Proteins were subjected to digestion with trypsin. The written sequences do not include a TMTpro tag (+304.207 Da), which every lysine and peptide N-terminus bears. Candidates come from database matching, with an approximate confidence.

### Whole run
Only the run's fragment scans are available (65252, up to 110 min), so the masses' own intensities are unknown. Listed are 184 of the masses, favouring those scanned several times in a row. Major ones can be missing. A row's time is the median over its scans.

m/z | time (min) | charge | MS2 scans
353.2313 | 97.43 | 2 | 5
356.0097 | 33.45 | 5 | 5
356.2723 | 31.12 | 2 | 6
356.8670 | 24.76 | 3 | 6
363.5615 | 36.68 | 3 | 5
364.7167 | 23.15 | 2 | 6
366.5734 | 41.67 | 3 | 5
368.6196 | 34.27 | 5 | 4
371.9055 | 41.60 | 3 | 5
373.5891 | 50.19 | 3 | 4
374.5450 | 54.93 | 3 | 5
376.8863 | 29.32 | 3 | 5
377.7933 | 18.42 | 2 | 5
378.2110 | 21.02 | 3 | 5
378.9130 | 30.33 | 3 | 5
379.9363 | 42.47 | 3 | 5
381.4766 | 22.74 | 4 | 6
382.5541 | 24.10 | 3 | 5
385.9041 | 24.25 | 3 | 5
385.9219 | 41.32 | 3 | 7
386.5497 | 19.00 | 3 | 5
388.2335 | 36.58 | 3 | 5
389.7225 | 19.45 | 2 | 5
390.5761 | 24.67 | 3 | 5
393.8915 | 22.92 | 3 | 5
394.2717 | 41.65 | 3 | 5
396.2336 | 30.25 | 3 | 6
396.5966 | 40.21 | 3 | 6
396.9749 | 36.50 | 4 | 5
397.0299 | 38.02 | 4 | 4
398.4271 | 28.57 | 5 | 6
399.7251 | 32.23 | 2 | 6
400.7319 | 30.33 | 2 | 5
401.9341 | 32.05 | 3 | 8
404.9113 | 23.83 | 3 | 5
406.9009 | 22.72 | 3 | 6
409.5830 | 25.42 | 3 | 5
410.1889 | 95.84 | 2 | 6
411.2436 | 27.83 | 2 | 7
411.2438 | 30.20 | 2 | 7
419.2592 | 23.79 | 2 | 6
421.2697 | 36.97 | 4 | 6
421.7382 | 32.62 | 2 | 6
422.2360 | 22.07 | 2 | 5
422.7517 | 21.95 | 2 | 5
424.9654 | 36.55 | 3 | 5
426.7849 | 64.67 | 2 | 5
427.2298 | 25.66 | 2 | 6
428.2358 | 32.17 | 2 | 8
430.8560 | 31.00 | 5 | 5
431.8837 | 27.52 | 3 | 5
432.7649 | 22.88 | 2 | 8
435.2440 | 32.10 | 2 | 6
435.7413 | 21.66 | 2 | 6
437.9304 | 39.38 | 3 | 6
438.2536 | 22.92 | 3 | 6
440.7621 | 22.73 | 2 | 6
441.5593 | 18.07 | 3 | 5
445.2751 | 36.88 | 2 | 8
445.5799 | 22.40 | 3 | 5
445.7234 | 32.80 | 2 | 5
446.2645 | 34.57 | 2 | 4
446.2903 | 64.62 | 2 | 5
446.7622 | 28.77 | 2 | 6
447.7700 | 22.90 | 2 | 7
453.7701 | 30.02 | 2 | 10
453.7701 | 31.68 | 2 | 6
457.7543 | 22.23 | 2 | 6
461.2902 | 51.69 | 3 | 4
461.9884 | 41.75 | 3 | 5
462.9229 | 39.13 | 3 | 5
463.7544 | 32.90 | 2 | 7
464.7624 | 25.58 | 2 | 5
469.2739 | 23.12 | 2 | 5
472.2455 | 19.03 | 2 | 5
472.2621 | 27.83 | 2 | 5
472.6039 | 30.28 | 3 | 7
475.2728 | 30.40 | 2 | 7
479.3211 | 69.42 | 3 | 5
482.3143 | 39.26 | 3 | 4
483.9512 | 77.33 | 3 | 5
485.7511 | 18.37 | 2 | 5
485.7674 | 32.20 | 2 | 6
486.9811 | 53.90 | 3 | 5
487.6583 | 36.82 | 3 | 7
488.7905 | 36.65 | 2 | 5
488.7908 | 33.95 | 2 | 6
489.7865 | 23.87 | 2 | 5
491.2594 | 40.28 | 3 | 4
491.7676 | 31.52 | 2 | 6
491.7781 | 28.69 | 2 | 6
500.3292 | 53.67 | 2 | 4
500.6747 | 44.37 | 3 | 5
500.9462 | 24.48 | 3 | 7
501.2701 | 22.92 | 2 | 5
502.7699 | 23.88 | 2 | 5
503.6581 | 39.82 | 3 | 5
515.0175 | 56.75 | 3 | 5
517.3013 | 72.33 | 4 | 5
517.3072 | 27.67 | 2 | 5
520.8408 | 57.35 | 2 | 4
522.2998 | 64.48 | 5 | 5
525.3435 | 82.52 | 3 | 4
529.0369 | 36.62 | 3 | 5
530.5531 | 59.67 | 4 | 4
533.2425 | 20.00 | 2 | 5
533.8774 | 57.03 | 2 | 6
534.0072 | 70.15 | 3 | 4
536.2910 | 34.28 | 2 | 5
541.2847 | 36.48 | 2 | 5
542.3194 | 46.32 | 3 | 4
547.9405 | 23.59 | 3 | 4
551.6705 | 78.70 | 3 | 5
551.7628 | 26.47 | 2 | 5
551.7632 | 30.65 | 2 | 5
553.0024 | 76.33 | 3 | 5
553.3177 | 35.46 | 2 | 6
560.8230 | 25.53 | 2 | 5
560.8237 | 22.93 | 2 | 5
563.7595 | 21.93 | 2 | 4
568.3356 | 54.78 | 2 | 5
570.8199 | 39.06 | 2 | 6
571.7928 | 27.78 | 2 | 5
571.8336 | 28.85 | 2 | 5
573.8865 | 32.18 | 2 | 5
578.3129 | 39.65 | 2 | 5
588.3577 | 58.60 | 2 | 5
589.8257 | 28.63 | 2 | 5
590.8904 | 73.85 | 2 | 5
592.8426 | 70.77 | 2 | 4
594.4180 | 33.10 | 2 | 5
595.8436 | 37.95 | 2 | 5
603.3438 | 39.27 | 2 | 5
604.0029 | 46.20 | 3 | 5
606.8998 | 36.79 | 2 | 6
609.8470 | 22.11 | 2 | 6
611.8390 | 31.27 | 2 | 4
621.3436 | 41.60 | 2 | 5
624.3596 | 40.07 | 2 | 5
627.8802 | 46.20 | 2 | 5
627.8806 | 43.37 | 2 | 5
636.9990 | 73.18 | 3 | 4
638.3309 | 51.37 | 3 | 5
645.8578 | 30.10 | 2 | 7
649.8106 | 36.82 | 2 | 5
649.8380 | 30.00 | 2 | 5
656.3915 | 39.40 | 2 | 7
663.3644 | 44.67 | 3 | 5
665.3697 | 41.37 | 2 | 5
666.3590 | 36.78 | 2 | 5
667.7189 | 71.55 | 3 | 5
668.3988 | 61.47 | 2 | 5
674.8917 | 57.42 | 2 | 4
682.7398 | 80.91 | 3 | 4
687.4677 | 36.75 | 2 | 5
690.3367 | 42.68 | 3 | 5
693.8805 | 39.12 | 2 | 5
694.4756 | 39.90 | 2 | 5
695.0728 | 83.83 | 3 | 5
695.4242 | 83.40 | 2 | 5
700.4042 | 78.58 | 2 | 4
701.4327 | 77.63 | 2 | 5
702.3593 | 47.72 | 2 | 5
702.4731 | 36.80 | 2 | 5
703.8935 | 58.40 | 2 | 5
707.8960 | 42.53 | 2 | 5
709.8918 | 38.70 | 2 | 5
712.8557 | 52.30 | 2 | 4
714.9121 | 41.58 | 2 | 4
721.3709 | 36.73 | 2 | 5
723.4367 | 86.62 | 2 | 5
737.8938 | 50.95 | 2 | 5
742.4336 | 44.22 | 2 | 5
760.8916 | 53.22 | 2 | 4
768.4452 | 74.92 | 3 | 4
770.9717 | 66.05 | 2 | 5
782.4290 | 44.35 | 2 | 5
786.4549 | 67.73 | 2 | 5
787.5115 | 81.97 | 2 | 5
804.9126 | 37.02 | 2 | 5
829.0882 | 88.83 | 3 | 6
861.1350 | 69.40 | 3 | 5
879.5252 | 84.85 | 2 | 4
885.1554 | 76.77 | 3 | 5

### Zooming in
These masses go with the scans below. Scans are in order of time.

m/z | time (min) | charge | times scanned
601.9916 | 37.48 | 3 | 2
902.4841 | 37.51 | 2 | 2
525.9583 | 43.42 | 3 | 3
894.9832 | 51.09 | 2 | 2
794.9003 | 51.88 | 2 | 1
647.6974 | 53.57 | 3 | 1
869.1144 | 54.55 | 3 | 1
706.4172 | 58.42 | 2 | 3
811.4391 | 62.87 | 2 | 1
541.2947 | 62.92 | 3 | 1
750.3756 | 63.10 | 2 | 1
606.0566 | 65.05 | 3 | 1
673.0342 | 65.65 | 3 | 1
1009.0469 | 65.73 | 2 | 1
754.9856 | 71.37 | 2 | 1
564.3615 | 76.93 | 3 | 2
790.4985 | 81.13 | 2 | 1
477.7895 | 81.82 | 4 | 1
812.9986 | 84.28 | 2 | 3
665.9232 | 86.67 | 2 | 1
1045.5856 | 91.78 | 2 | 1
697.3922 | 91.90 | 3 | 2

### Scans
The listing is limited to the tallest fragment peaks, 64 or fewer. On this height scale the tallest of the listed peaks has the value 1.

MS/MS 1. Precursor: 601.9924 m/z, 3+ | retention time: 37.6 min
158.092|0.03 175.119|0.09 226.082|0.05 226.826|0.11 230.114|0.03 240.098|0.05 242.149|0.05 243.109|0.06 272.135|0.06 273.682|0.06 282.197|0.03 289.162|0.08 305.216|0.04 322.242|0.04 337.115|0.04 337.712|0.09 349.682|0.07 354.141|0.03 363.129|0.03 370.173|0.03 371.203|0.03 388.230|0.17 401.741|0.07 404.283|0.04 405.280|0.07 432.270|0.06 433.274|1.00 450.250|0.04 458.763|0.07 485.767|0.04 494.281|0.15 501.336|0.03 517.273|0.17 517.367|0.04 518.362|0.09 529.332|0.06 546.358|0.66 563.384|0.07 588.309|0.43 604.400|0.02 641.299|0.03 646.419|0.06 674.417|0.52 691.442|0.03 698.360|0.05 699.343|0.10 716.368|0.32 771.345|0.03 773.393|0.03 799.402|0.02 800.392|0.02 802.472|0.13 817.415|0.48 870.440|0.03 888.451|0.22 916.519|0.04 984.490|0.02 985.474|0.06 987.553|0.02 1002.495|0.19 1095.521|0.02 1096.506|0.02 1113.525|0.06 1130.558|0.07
Peak labels: 175.119 = y1 +R, 289.162 = y2 +N, 388.230 = y3 +V, 517.273 = y4 +E, 588.309 = y5 +A, 716.368 = y6 +Q, 817.415 = y7 +T, 888.451 = y8 +A, 1002.495 = y9 +N, 1130.558 = y10 +Q, 433.274 = b1 +Q, 546.358 = b2 +L, 674.417 = b3 +Q, 802.472 = b4 +Q, 916.519 = b5 +N, 987.553 = b6 +A, 158.092 = y1-NH3, 272.135 = y2-NH3, 371.203 = y3-NH3, 698.360 = y6-H2O, 699.343 = y6-NH3, 349.682 = y6-H2O++, 799.402 = y7-H2O, 800.392 = y7-NH3, 870.440 = y8-H2O, 984.490 = y9-H2O, 985.474 = y9-NH3, 1113.525 = y10-NH3, 529.332 = b2-NH3, 405.280 = a1, 518.362 = a2, 646.419 = a3, 230.114 = internal-TQ, 242.149 = internal-LQ, 243.109 = internal-QN, 305.216 = intact tag
Ranking: {"QLQQNATQAEVNR": "99%"}

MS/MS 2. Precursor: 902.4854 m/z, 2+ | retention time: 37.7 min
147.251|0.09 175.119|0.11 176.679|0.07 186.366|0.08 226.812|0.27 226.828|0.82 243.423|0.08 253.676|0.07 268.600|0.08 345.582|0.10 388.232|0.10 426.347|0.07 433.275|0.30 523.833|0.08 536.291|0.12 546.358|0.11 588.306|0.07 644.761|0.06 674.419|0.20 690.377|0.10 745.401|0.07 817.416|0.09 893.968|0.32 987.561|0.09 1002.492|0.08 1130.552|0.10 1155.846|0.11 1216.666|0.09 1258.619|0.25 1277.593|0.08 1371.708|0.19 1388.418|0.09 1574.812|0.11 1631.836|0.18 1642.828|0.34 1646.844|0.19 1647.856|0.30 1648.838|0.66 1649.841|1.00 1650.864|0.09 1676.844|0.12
The same neutral mass as scan 1, at another charge and at about the same time. The peaks in common include that scan's b3, b6, y1, y3, y5, y7, y9 and y10.
Peak labels: 175.119 = y1 +R, 388.232 = y3 +VN, 588.306 = y5 +AE, 817.416 = y7 +TQ, 1002.492 = y9 +NA, 1130.552 = y10 +Q, 1258.619 = y11 +Q, 1371.708 = y12 +L, 433.275 = b1 +Q, 546.358 = b2 +L, 674.419 = b3 +Q, 987.561 = b6 +QNA, 1216.666 = b8 +TQ, 893.968 = precursor-NH3++
Ranking: {"QLQQNATQAEVNR": "99%"}

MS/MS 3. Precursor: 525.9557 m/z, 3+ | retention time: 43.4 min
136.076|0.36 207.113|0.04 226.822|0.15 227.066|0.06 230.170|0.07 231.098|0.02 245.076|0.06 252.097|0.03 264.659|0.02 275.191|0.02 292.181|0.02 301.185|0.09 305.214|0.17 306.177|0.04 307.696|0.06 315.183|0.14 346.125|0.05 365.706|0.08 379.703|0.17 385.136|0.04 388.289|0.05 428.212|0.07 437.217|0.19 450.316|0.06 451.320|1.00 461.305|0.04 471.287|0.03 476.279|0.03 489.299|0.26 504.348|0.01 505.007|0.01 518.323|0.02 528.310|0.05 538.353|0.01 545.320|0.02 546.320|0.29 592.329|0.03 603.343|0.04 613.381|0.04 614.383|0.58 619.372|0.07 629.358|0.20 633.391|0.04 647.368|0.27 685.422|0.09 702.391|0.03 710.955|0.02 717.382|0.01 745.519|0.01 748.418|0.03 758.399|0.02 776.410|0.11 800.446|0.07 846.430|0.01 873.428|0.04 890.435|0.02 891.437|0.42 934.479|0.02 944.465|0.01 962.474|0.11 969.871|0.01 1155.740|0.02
Peak labels: 451.320 = y1 +K, 614.383 = y2 +Y, 307.696 = y2++, 685.422 = y3 +A, 800.446 = y4 +D, 489.299 = b2 +PS, 546.320 = b3 +G, 647.368 = b4 +T, 776.410 = b5 +E, 891.437 = b6 +D, 962.474 = b7 +A, 471.287 = b2-H2O, 528.310 = b3-H2O, 629.358 = b4-H2O, 758.399 = b5-H2O, 873.428 = b6-H2O, 944.465 = b7-H2O, 461.305 = a2, 518.323 = a3, 619.372 = a4, 748.418 = a5, 934.479 = a7, 227.066 = internal-ED-H2O, 231.098 = internal-TE, 245.076 = internal-ED, 346.125 = internal-TED, 136.076 = immonium Y, 305.214 = intact tag
Ranking: {"PSGTEDAYK": "99%"}

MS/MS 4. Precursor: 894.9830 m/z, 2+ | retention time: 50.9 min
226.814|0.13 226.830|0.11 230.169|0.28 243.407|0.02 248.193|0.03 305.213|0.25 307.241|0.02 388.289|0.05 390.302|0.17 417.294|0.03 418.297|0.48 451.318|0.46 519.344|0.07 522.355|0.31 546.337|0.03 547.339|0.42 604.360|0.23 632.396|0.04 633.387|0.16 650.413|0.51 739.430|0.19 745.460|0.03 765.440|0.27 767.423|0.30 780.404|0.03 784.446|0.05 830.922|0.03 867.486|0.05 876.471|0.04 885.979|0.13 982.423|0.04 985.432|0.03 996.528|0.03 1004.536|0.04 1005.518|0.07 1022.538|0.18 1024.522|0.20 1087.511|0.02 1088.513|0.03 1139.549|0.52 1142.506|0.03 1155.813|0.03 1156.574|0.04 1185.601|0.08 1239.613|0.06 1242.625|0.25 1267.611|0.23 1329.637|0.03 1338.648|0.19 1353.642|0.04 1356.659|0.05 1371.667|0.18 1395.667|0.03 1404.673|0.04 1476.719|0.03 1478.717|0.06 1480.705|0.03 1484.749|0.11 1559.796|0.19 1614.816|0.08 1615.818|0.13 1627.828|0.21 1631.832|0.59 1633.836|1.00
Peak labels: 451.318 = y1 +K, 522.355 = y2 +A, 650.413 = y3 +Q, 765.440 = y4 +D, 1022.538 = y6 +QE, 1185.601 = y7 +Y, 1242.625 = y8 +G, 1371.667 = y9 +E, 418.297 = b1 +L, 547.339 = b2 +E, 604.360 = b3 +G, 767.423 = b4 +Y, 1024.522 = b6 +QE, 1139.549 = b7 +D, 1267.611 = b8 +Q, 1338.648 = b9 +A, 633.387 = y3-NH3, 876.471 = y5-H2O, 1004.536 = y6-H2O, 1005.518 = y6-NH3, 390.302 = a1, 519.344 = a2, 739.430 = a4, 996.528 = a6, 1239.613 = a8, 885.979 = precursor-H2O++, 305.213 = intact tag
Ranking: {"LEGYQEDQAK": "99%"}

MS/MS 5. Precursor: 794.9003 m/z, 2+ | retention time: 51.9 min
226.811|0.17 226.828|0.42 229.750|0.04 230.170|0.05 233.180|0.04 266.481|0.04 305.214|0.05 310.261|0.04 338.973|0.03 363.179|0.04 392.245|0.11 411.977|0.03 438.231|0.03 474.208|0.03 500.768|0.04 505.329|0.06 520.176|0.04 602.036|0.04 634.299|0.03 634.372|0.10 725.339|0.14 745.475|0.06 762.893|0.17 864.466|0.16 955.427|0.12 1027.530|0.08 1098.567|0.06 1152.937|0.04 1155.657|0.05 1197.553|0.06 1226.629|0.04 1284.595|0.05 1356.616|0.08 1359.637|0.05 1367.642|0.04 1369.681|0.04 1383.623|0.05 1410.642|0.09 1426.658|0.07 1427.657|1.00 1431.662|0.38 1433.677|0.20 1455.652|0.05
Peak labels: 363.179 = y3 +GMR, 725.339 = y6 +YAQ, 955.427 = y8 +TE, 1197.553 = y10 +IE, 392.245 = b1 +S, 505.329 = b2 +I, 634.372 = b3 +E, 864.466 = b5 +TE, 1027.530 = b6 +Y, 1098.567 = b7 +A, 1226.629 = b8 +Q, 474.208 = y4-NH3, 305.214 = intact tag
Ranking: {"SIETEYAQGMR": "99%"}

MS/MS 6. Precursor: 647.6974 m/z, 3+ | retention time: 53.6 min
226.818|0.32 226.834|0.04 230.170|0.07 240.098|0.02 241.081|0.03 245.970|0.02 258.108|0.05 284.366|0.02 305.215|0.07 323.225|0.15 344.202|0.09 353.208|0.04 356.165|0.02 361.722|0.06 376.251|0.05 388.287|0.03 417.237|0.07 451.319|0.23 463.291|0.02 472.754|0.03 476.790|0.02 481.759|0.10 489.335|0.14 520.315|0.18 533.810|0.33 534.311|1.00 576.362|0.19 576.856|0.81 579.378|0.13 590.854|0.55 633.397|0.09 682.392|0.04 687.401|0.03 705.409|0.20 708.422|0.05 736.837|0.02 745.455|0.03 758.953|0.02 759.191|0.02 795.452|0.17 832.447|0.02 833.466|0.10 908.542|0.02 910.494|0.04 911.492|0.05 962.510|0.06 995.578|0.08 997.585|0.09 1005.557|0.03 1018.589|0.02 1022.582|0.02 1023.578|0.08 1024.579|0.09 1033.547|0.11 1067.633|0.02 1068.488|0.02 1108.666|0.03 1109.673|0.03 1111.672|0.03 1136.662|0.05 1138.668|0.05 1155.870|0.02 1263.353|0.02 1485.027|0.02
Peak labels: 451.319 = y1 +K, 579.378 = y2 +Q, 708.422 = y3 +E, 795.452 = y4 +S, 908.542 = y5 +I, 376.251 = b1 +A, 489.335 = b2 +L, 576.362 = b3 +S, 705.409 = b4 +E, 833.466 = b5 +Q, 962.510 = b6 +E, 1033.547 = b7 +A, 687.401 = b4-H2O, 1005.557 = a7, 305.215 = intact tag
Ranking: {"ALSEQEAISEQK": "99%"}

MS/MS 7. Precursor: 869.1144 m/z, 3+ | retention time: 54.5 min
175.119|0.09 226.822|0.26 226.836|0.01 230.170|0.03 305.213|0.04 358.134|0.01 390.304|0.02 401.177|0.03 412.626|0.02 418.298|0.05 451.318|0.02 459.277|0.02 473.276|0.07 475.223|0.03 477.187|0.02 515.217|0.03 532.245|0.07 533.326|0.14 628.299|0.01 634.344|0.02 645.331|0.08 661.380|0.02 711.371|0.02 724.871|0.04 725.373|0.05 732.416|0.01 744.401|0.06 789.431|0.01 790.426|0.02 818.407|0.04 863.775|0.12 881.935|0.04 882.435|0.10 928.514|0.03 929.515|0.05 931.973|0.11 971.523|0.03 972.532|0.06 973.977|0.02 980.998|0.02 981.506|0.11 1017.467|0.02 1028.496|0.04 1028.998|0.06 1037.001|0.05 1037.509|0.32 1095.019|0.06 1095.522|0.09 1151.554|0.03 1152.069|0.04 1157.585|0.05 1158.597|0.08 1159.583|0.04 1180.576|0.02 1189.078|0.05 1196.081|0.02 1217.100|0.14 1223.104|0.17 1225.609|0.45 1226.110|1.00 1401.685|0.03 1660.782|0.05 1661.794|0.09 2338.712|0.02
Peak labels: 175.119 = y1 +R, 475.223 = y4 +GNE, 532.245 = y5 +G, 645.331 = y6 +I, 744.401 = y7 +V, 971.523 = y9 +QV, 1157.585 = y11 +GE, 1660.782 = y15, 1037.001 = y19++, 418.298 = b1 +L, 533.326 = b2 +D, 661.380 = b3 +Q, 732.416 = b4 +A, 789.431 = b5 +G, 473.276 = b6++ +R, 724.871 = b10++, 881.935 = b13++ +GEQ, 980.998 = b15++ +VV, 401.177 = y3-NH3, 515.217 = y5-NH3, 628.299 = y6-NH3, 1028.496 = y19-NH3++, 928.514 = b6-NH3, 390.304 = a1, 358.134 = internal-GGNE, 305.213 = intact tag, 725.373 = b10++ iso1, 1028.998 = y19-NH3++ iso1, 1661.794 = y15 iso1
Ranking: {"LDQAGRPYNEGEQVVIGGNER": "99%"}

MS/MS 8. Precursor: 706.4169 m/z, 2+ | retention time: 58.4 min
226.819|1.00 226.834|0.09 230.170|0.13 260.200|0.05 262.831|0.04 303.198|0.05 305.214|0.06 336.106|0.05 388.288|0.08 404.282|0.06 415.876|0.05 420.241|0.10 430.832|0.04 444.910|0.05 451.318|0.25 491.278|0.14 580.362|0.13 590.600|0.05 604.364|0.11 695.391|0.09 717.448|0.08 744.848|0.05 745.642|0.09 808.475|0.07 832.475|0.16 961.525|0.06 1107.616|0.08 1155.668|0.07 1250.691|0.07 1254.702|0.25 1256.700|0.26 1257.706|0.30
Peak labels: 451.318 = y1 +K, 580.362 = y2 +E, 695.391 = y3 +D, 808.475 = y4 +L, 420.241 = b1 +D, 491.278 = b2 +A, 604.364 = b3 +I, 717.448 = b4 +L, 832.475 = b5 +D, 961.525 = b6 +E, 305.214 = intact tag
Ranking: {"DAILDEK": "99%"}

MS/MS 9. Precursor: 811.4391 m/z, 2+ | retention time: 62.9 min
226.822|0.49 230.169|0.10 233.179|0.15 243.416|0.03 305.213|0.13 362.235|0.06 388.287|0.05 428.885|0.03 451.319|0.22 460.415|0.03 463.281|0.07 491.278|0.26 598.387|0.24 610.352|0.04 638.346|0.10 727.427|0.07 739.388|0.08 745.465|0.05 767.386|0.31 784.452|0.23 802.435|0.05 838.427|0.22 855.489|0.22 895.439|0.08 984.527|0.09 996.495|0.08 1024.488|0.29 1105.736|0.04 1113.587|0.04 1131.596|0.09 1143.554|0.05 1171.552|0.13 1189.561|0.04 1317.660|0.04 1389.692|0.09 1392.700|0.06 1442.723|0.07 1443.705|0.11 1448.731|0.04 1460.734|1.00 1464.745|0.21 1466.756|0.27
Peak labels: 451.319 = y1 +K, 598.387 = y2 +F, 727.427 = y3 +E, 784.452 = y4 +G, 855.489 = y5 +A, 984.527 = y6 +E, 1131.596 = y7 +F, 362.235 = b1 +G, 491.278 = b2 +E, 638.346 = b3 +F, 767.386 = b4 +E, 838.427 = b5 +A, 895.439 = b6 +G, 1024.488 = b7 +E, 1171.552 = b8 +F, 1113.587 = y7-H2O, 463.281 = a2, 610.352 = a3, 739.388 = a4, 996.495 = a7, 1143.554 = a8, 802.435 = precursor-H2O++, 305.213 = intact tag
Ranking: {"GEFEAGEFK": "99%"}

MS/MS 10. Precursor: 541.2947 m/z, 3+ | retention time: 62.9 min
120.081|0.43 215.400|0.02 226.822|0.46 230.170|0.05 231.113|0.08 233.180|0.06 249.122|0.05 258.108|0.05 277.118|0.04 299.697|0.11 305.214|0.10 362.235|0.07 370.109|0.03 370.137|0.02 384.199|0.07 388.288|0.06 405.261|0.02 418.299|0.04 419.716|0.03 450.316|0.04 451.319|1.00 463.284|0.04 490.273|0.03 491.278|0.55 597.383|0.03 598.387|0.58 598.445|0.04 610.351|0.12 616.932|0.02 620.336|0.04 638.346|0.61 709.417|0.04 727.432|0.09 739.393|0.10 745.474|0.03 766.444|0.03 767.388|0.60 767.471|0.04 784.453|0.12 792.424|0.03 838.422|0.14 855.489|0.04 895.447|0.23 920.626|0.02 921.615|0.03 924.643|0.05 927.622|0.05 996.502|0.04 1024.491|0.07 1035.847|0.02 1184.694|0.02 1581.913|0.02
The same neutral mass as scan 9, at another charge and at about the same time. The peaks in common include that scan's b5, b6, b7, y1, y2, y3, y4 and y5.
Peak labels: 451.319 = y1 +K, 598.387 = y2 +F, 299.697 = y2++, 727.432 = y3 +E, 784.453 = y4 +G, 855.489 = y5 +A, 362.235 = b1 +G, 491.278 = b2 +E, 638.346 = b3 +F, 767.388 = b4 +E, 838.422 = b5 +A, 895.447 = b6 +G, 1024.491 = b7 +E, 709.417 = y3-H2O, 766.444 = y4-H2O, 620.336 = b3-H2O, 463.284 = a2, 610.351 = a3, 739.393 = a4, 249.122 = internal-EF-CO, 258.108 = internal-EAG, 277.118 = internal-EF, 120.081 = immonium F, 305.214 = intact tag
Ranking: {"GEFEAGEFK": "99%"}

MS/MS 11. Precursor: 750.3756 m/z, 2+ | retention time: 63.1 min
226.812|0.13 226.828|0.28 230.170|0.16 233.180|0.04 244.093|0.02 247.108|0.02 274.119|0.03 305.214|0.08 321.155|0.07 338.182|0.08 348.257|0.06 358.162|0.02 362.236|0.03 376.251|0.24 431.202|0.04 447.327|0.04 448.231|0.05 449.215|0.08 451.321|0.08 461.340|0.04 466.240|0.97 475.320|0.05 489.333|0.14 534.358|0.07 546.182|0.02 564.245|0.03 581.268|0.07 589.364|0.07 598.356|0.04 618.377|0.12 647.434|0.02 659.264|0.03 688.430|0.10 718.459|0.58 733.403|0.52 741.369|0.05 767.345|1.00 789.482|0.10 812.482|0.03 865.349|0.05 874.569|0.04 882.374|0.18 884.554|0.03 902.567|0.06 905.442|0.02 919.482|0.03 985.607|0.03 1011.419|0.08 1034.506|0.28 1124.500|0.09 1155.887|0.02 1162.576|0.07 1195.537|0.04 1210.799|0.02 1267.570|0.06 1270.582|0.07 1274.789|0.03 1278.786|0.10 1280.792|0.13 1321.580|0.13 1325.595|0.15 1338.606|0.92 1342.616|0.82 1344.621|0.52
Peak labels: 338.182 = y2 +YR, 466.240 = y3 +Q, 581.268 = y4 +D, 767.345 = y5 +W, 882.374 = y6 +D, 1011.419 = y7 +E, 1124.500 = y8 +I, 376.251 = b1 +A, 489.333 = b2 +I, 618.377 = b3 +E, 733.403 = b4 +D, 919.482 = b5 +W, 1034.506 = b6 +D, 1162.576 = b7 +Q, 321.155 = y2-NH3, 448.231 = y3-H2O, 449.215 = y3-NH3, 564.245 = y4-NH3, 865.349 = y6-NH3, 348.257 = a1, 461.340 = a2, 741.369 = precursor-H2O++, 244.093 = internal-DQ, 358.162 = internal-IED, 546.182 = internal-EDWD, 305.214 = intact tag
Ranking: {"AIEDWDQYR": "99%"}
Likely also present: GLNVTIM[+15.9949]K [z=2] - 451.321 = y1, 475.320 = b2, 589.364 = b3, 598.356 = y2, 688.430 = b4, 789.482 = b5, 812.482 = y4, 902.567 = b6

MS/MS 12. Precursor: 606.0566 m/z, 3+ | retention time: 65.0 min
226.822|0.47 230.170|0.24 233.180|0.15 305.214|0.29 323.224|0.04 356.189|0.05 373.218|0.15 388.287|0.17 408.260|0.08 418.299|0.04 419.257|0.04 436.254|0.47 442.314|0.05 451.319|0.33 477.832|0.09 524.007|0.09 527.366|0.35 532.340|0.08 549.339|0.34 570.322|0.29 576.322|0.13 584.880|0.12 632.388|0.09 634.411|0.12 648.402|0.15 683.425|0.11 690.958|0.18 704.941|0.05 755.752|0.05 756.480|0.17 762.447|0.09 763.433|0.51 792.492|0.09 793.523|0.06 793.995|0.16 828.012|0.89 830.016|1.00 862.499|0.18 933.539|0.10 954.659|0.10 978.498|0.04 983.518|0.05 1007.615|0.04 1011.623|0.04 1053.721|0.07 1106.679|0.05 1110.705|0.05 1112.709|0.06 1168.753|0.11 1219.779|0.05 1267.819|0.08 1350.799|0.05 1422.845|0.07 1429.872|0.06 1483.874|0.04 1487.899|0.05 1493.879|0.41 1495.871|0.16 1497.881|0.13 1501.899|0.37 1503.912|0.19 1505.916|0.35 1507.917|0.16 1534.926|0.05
Peak labels: 451.319 = y1 +K, 442.314 = y2++ +K, 954.659 = y3 +A, 477.832 = y3++, 1053.721 = y4 +V, 527.366 = y4++, 1168.753 = y5 +D, 584.880 = y5++, 1267.819 = y6 +V, 634.411 = y6++, 690.958 = y7++ +I, 436.254 = b1 +M, 549.339 = b2 +I, 648.402 = b3 +V, 763.433 = b4 +D, 862.499 = b5 +V, 933.539 = b6 +A, 683.425 = b7++ +K, 408.260 = a1, 305.214 = intact tag
Ranking: {"MIVDVAKK": "99%"}

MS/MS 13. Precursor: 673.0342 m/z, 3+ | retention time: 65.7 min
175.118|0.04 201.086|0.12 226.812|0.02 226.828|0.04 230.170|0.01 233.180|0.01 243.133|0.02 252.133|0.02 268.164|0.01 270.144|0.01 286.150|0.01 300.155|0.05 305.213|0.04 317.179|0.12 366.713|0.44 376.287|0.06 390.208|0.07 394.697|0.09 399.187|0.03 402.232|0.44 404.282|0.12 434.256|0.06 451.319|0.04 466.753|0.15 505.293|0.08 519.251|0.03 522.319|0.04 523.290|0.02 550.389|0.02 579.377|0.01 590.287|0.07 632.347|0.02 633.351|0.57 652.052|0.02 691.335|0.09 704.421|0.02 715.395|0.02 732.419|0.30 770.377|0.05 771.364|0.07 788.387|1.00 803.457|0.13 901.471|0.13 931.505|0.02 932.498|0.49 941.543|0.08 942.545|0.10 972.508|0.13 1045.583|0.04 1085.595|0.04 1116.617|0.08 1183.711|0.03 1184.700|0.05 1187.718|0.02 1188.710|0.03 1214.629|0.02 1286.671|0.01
Peak labels: 175.118 = y1 +R, 390.208 = y3 +SQ, 519.251 = y4 +E, 590.287 = y5 +A, 691.335 = y6 +T, 788.387 = y7 +P, 394.697 = y7++, 901.471 = y8 +I, 972.508 = y9 +A, 1085.595 = y10 +L, 1214.629 = y11 +E, 434.256 = b1 +E, 505.293 = b2 +A, 633.351 = b3 +Q, 732.419 = b4 +V, 803.457 = b5 +A, 932.498 = b6 +E, 1045.583 = b7 +L, 1116.617 = b8 +A, 286.150 = y2-NH3, 770.377 = y7-H2O, 771.364 = y7-NH3, 715.395 = b4-NH3, 704.421 = a4, 201.086 = internal-AE, 243.133 = internal-EL, 252.133 = internal-PTA-H2O, 270.144 = internal-PTA, 300.155 = internal-VAE, 399.187 = internal-PTAE, 305.213 = intact tag
Ranking: {"EAQVAELAIPTAESQR": "99%"}

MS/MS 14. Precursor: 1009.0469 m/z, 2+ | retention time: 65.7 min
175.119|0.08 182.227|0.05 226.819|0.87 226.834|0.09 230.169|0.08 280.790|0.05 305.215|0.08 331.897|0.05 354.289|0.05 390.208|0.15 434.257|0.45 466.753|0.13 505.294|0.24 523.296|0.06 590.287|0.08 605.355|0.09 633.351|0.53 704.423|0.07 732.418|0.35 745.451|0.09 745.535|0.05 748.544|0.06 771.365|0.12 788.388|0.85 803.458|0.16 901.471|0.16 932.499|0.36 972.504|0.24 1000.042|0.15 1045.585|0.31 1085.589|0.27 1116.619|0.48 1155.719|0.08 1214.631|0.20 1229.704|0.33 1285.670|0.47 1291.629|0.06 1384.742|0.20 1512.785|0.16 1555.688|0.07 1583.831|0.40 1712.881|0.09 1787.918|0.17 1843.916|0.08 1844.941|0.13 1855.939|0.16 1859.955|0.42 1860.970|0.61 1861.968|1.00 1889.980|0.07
The same neutral mass as scan 13, in a different charge state and at about the same time. Shared peaks include that scan's y1, y3, y5, y7, y8, y9, y10 and y11.
Peak labels: 175.119 = y1 +R, 390.208 = y3 +SQ, 590.287 = y5 +AE, 788.388 = y7 +PT, 901.471 = y8 +I, 972.504 = y9 +A, 1085.589 = y10 +L, 1214.631 = y11 +E, 1285.670 = y12 +A, 1384.742 = y13 +V, 1512.785 = y14 +Q, 1583.831 = y15 +A, 434.257 = b1 +E, 505.294 = b2 +A, 633.351 = b3 +Q, 732.418 = b4 +V, 803.458 = b5 +A, 932.499 = b6 +E, 1045.585 = b7 +L, 1116.619 = b8 +A, 1229.704 = b9 +I, 771.365 = y7-NH3, 605.355 = a3, 704.423 = a4, 1000.042 = precursor-H2O++, 305.215 = intact tag
Ranking: {"EAQVAELAIPTAESQR": "99%"}

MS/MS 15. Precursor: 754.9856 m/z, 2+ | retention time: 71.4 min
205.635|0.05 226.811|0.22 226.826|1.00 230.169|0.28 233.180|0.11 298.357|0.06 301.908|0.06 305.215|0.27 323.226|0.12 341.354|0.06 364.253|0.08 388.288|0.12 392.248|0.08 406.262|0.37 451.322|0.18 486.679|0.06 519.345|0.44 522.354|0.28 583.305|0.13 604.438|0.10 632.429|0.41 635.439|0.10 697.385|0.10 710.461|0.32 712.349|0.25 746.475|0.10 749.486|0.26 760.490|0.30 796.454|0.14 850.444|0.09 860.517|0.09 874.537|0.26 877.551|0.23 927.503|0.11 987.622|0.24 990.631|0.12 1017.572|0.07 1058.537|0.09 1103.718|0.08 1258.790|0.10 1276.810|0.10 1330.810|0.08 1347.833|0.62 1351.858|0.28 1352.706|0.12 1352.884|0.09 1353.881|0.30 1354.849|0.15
Peak labels: 522.354 = y2 +KA, 635.439 = y3 +L, 749.486 = y4 +N, 877.551 = y5 +Q, 990.631 = y6 +I, 1103.718 = y7 +L, 406.262 = b1 +T, 519.345 = b2 +L, 632.429 = b3 +I, 760.490 = b4 +Q, 874.537 = b5 +N, 987.622 = b6 +L, 710.461 = b7++ +K, 860.517 = y5-NH3, 604.438 = a3, 746.475 = precursor-NH3++, 305.215 = intact tag
Ranking: {"TLIQNLKA": "99%"}

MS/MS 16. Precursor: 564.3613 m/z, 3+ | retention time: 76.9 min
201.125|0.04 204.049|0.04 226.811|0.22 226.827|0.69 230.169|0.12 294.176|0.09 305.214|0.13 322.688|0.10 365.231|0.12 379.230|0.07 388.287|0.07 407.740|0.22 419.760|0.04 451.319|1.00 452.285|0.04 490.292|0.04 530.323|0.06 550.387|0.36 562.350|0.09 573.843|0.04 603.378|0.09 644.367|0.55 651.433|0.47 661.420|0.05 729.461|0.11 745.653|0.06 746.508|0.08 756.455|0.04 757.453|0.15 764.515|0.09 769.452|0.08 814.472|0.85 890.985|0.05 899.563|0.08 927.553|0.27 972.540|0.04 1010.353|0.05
Peak labels: 451.319 = y1 +K, 550.387 = y2 +V, 651.433 = y3 +T, 764.515 = y4 +L, 530.323 = b2 +PQ, 644.367 = b4 +GG, 757.453 = b5 +I, 814.472 = b6 +G, 927.553 = b7 +L, 746.508 = y4-H2O, 899.563 = a7, 201.125 = internal-TV, 305.214 = intact tag
Ranking: {"PQGGIGLLTVK": "99%"}

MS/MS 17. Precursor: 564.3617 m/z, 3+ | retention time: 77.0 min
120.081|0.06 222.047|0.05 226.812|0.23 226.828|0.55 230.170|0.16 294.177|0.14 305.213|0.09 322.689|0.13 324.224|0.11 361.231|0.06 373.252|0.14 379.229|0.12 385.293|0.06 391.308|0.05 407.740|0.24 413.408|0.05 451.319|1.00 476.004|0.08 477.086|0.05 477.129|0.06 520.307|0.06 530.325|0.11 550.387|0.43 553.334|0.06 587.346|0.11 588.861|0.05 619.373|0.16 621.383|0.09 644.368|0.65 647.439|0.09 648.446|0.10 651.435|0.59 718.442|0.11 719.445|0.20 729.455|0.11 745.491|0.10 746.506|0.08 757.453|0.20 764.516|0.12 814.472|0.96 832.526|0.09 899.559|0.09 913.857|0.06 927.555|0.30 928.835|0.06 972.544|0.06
Same precursor as scan 16 and at about the same time. Recurring here: that scan's b4, b5, b6, b7, y1, y2, y3 and y4.
Peak labels: 451.319 = y1 +K, 550.387 = y2 +V, 651.435 = y3 +T, 764.516 = y4 +L, 530.325 = b2 +PQ, 587.346 = b3 +G, 644.368 = b4 +G, 757.453 = b5 +I, 814.472 = b6 +G, 927.555 = b7 +L, 746.506 = y4-H2O, 729.455 = a5, 899.559 = a7, 305.213 = intact tag
Ranking: {"PQGGIGLLTVK": "99%"}

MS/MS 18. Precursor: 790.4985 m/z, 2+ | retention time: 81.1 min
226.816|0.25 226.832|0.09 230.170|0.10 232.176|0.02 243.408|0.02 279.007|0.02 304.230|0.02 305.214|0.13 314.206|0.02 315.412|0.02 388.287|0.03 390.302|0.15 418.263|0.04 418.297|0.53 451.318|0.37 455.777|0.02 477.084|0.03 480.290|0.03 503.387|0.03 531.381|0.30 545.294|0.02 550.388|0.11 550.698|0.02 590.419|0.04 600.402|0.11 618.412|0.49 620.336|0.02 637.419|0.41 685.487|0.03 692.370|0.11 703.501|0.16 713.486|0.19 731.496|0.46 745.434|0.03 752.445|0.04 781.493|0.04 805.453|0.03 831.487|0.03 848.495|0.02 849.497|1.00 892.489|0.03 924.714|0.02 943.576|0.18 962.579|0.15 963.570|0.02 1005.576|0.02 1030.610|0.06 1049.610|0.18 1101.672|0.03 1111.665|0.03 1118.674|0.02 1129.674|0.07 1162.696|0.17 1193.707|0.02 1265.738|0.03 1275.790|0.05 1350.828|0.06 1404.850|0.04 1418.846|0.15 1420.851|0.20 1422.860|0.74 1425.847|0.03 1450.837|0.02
Peak labels: 451.318 = y1 +K, 550.388 = y2 +V, 637.419 = y3 +S, 752.445 = y4 +D, 849.497 = y5 +P, 962.579 = y6 +L, 1049.610 = y7 +S, 1162.696 = y8 +L, 418.297 = b1 +L, 531.381 = b2 +L, 618.412 = b3 +S, 731.496 = b4 +L, 943.576 = b6 +PD, 1030.610 = b7 +S, 1129.674 = b8 +V, 831.487 = y5-H2O, 600.402 = b3-H2O, 713.486 = b4-H2O, 1111.665 = b8-H2O, 390.302 = a1, 503.387 = a2, 590.419 = a3, 703.501 = a4, 781.493 = precursor-H2O++, 314.206 = internal-LSL, 305.214 = intact tag
Ranking: {"LLSLPDSVK": "99%"}

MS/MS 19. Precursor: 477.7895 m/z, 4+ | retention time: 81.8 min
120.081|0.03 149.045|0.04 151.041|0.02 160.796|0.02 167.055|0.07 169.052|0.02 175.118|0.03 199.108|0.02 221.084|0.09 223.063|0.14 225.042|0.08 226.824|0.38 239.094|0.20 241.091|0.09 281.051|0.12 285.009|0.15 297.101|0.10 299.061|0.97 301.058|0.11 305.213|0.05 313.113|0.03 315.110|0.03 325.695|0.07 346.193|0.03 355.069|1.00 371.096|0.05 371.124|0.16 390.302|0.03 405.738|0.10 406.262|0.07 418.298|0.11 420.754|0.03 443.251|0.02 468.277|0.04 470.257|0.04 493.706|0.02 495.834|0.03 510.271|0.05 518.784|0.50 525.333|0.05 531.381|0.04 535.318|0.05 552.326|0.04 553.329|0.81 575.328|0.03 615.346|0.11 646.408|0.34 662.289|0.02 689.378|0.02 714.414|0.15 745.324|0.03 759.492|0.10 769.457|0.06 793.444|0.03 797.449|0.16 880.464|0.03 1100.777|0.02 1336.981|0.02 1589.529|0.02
Peak labels: 175.118 = y1 +R, 405.738 = y6++, 470.257 = y7++ +E, 518.784 = y8++ +P, 346.193 = y8+++, 575.328 = y9++ +I, 689.378 = y11++ +DI, 418.298 = b1 +I, 531.381 = b2 +L, 646.408 = b3 +D, 759.492 = b4 +I, 793.444 = y6-NH3, 510.271 = y8-NH3++, 390.302 = a1, 305.213 = intact tag
Ranking: {"ILDIIPETLHQRR": "98%"}

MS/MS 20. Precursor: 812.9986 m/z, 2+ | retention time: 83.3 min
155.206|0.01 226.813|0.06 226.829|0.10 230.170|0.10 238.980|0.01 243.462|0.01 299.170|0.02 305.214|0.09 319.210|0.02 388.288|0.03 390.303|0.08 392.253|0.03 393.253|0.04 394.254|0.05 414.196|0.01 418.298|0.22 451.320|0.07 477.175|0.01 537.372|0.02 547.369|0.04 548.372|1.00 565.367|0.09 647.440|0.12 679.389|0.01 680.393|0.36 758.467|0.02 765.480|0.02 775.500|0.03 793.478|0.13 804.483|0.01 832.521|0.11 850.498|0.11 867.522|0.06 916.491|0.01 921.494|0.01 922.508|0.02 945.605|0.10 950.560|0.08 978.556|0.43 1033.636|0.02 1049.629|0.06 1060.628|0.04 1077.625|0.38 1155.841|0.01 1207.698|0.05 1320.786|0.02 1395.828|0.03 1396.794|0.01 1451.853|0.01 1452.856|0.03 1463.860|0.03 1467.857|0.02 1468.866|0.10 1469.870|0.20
Peak labels: 451.320 = y1 +K, 548.372 = y2 +P, 647.440 = y3 +V, 775.500 = y4 +Q, 832.521 = y5 +G, 945.605 = y6 +L, 1060.628 = y7 +D, 1207.698 = y8 +F, 418.298 = b1 +L, 565.367 = b2 +F, 680.393 = b3 +D, 793.478 = b4 +L, 850.498 = b5 +G, 978.556 = b6 +Q, 1077.625 = b7 +V, 758.467 = y4-NH3, 390.303 = a1, 537.372 = a2, 765.480 = a4, 950.560 = a6, 1049.629 = a7, 804.483 = precursor-NH3++, 299.170 = internal-LGQ, 414.196 = internal-DLGQ, 305.214 = intact tag
Ranking: {"LFDLGQVPK": "99%"}

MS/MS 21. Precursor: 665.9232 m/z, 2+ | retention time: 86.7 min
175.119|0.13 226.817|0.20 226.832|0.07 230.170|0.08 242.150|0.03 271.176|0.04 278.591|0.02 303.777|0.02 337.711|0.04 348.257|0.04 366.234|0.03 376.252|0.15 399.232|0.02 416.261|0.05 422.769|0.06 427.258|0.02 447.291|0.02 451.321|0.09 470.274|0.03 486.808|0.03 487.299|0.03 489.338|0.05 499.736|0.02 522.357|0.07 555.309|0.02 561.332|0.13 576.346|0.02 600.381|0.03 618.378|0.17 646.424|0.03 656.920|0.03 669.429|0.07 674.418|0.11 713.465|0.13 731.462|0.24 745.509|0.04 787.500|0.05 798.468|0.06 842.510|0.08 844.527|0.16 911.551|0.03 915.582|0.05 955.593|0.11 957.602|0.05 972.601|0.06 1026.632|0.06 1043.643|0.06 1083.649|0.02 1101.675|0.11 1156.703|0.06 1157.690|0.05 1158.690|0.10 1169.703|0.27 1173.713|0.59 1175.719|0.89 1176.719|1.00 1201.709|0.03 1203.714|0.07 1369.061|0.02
Peak labels: 175.119 = y1 +R, 416.261 = y4 +GAL, 487.299 = y5 +A, 600.381 = y6 +I, 713.465 = y7 +I, 842.510 = y8 +E, 955.593 = y9 +I, 376.252 = b1 +A, 489.338 = b2 +I, 618.378 = b3 +E, 731.462 = b4 +I, 915.582 = b6 +IA, 972.601 = b7 +G, 1043.643 = b8 +A, 271.176 = y2-NH3, 399.232 = y4-NH3, 470.274 = y5-NH3, 348.257 = a1, 656.920 = precursor-H2O++, 242.150 = internal-IAG, 427.258 = internal-EIIA
Ranking: {"AIEIIAGALR": "99%"}
Likely also present: AANIIGIQIEFAK [z=3] - 447.291 = b2, 451.321 = y1, 522.357 = y2, 561.332 = b3, 669.429 = y3, 674.418 = b4, 787.500 = b5, 798.468 = y4, 911.551 = y5, 957.602 = b7

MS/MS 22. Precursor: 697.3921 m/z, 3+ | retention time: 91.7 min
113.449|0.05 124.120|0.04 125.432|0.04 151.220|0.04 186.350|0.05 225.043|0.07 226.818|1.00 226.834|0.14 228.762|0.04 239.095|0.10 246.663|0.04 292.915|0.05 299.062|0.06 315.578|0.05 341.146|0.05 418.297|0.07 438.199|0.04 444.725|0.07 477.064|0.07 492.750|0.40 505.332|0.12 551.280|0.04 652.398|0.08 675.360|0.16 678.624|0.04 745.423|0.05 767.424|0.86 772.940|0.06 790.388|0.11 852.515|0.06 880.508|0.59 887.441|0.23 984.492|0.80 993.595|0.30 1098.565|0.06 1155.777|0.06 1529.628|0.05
Peak labels: 675.360 = y6, 790.388 = y7 +D, 887.441 = y8 +P, 984.492 = y9 +P, 492.750 = y9++, 418.297 = b1 +L, 505.332 = b2 +S, 652.398 = b3 +F, 767.424 = b4 +D, 880.508 = b5 +I, 993.595 = b6 +L, 852.515 = a5, 341.146 = internal-PDQ, 438.199 = internal-PPDQ, 551.280 = internal-PPDQI
Ranking: {"LSFDILIPPDQIMGAR": "99%"}

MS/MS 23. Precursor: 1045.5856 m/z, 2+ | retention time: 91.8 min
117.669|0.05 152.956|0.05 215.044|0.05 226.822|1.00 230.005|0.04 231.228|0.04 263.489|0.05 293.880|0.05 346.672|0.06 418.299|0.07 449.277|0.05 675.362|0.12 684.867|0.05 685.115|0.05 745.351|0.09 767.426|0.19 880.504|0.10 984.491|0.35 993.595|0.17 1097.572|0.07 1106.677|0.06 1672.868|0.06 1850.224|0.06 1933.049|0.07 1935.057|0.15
The same neutral mass as scan 22, at another charge and at about the same time. Recurring here: scan 22's b1, b4, b5, b6, y6 and y9.
Peak labels: 675.362 = y6, 984.491 = y9 +PPD, 1097.572 = y10 +I, 1672.868 = y15, 418.299 = b1 +L, 767.426 = b4 +SFD, 880.504 = b5 +I, 993.595 = b6 +L, 1106.677 = b7 +I
Ranking: {"LSFDILIPPDQIMGAR": "90%"}

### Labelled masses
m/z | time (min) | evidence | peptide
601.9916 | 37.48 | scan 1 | QLQQNATQAEVNR
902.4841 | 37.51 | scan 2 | QLQQNATQAEVNR
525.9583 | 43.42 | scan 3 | PSGTEDAYK
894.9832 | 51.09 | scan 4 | LEGYQEDQAK
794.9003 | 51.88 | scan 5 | SIETEYAQGMR
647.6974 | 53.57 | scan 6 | ALSEQEAISEQK
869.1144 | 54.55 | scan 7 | LDQAGRPYNEGEQVVIGGNER
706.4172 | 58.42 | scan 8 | DAILDEK
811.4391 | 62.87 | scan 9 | GEFEAGEFK
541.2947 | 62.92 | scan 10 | GEFEAGEFK
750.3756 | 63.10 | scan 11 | AIEDWDQYR
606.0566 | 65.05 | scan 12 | MIVDVAKK
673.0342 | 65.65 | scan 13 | EAQVAELAIPTAESQR
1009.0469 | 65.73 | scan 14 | EAQVAELAIPTAESQR
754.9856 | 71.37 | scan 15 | TLIQNLKA
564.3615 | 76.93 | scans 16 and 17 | PQGGIGLLTVK
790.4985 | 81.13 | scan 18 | LLSLPDSVK
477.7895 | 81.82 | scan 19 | ILDIIPETLHQRR
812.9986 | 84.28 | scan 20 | LFDLGQVPK
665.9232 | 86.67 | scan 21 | AIEIIAGALR
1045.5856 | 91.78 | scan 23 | LSFDILIPPDQIMGAR
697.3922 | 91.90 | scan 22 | LSFDILIPPDQIMGAR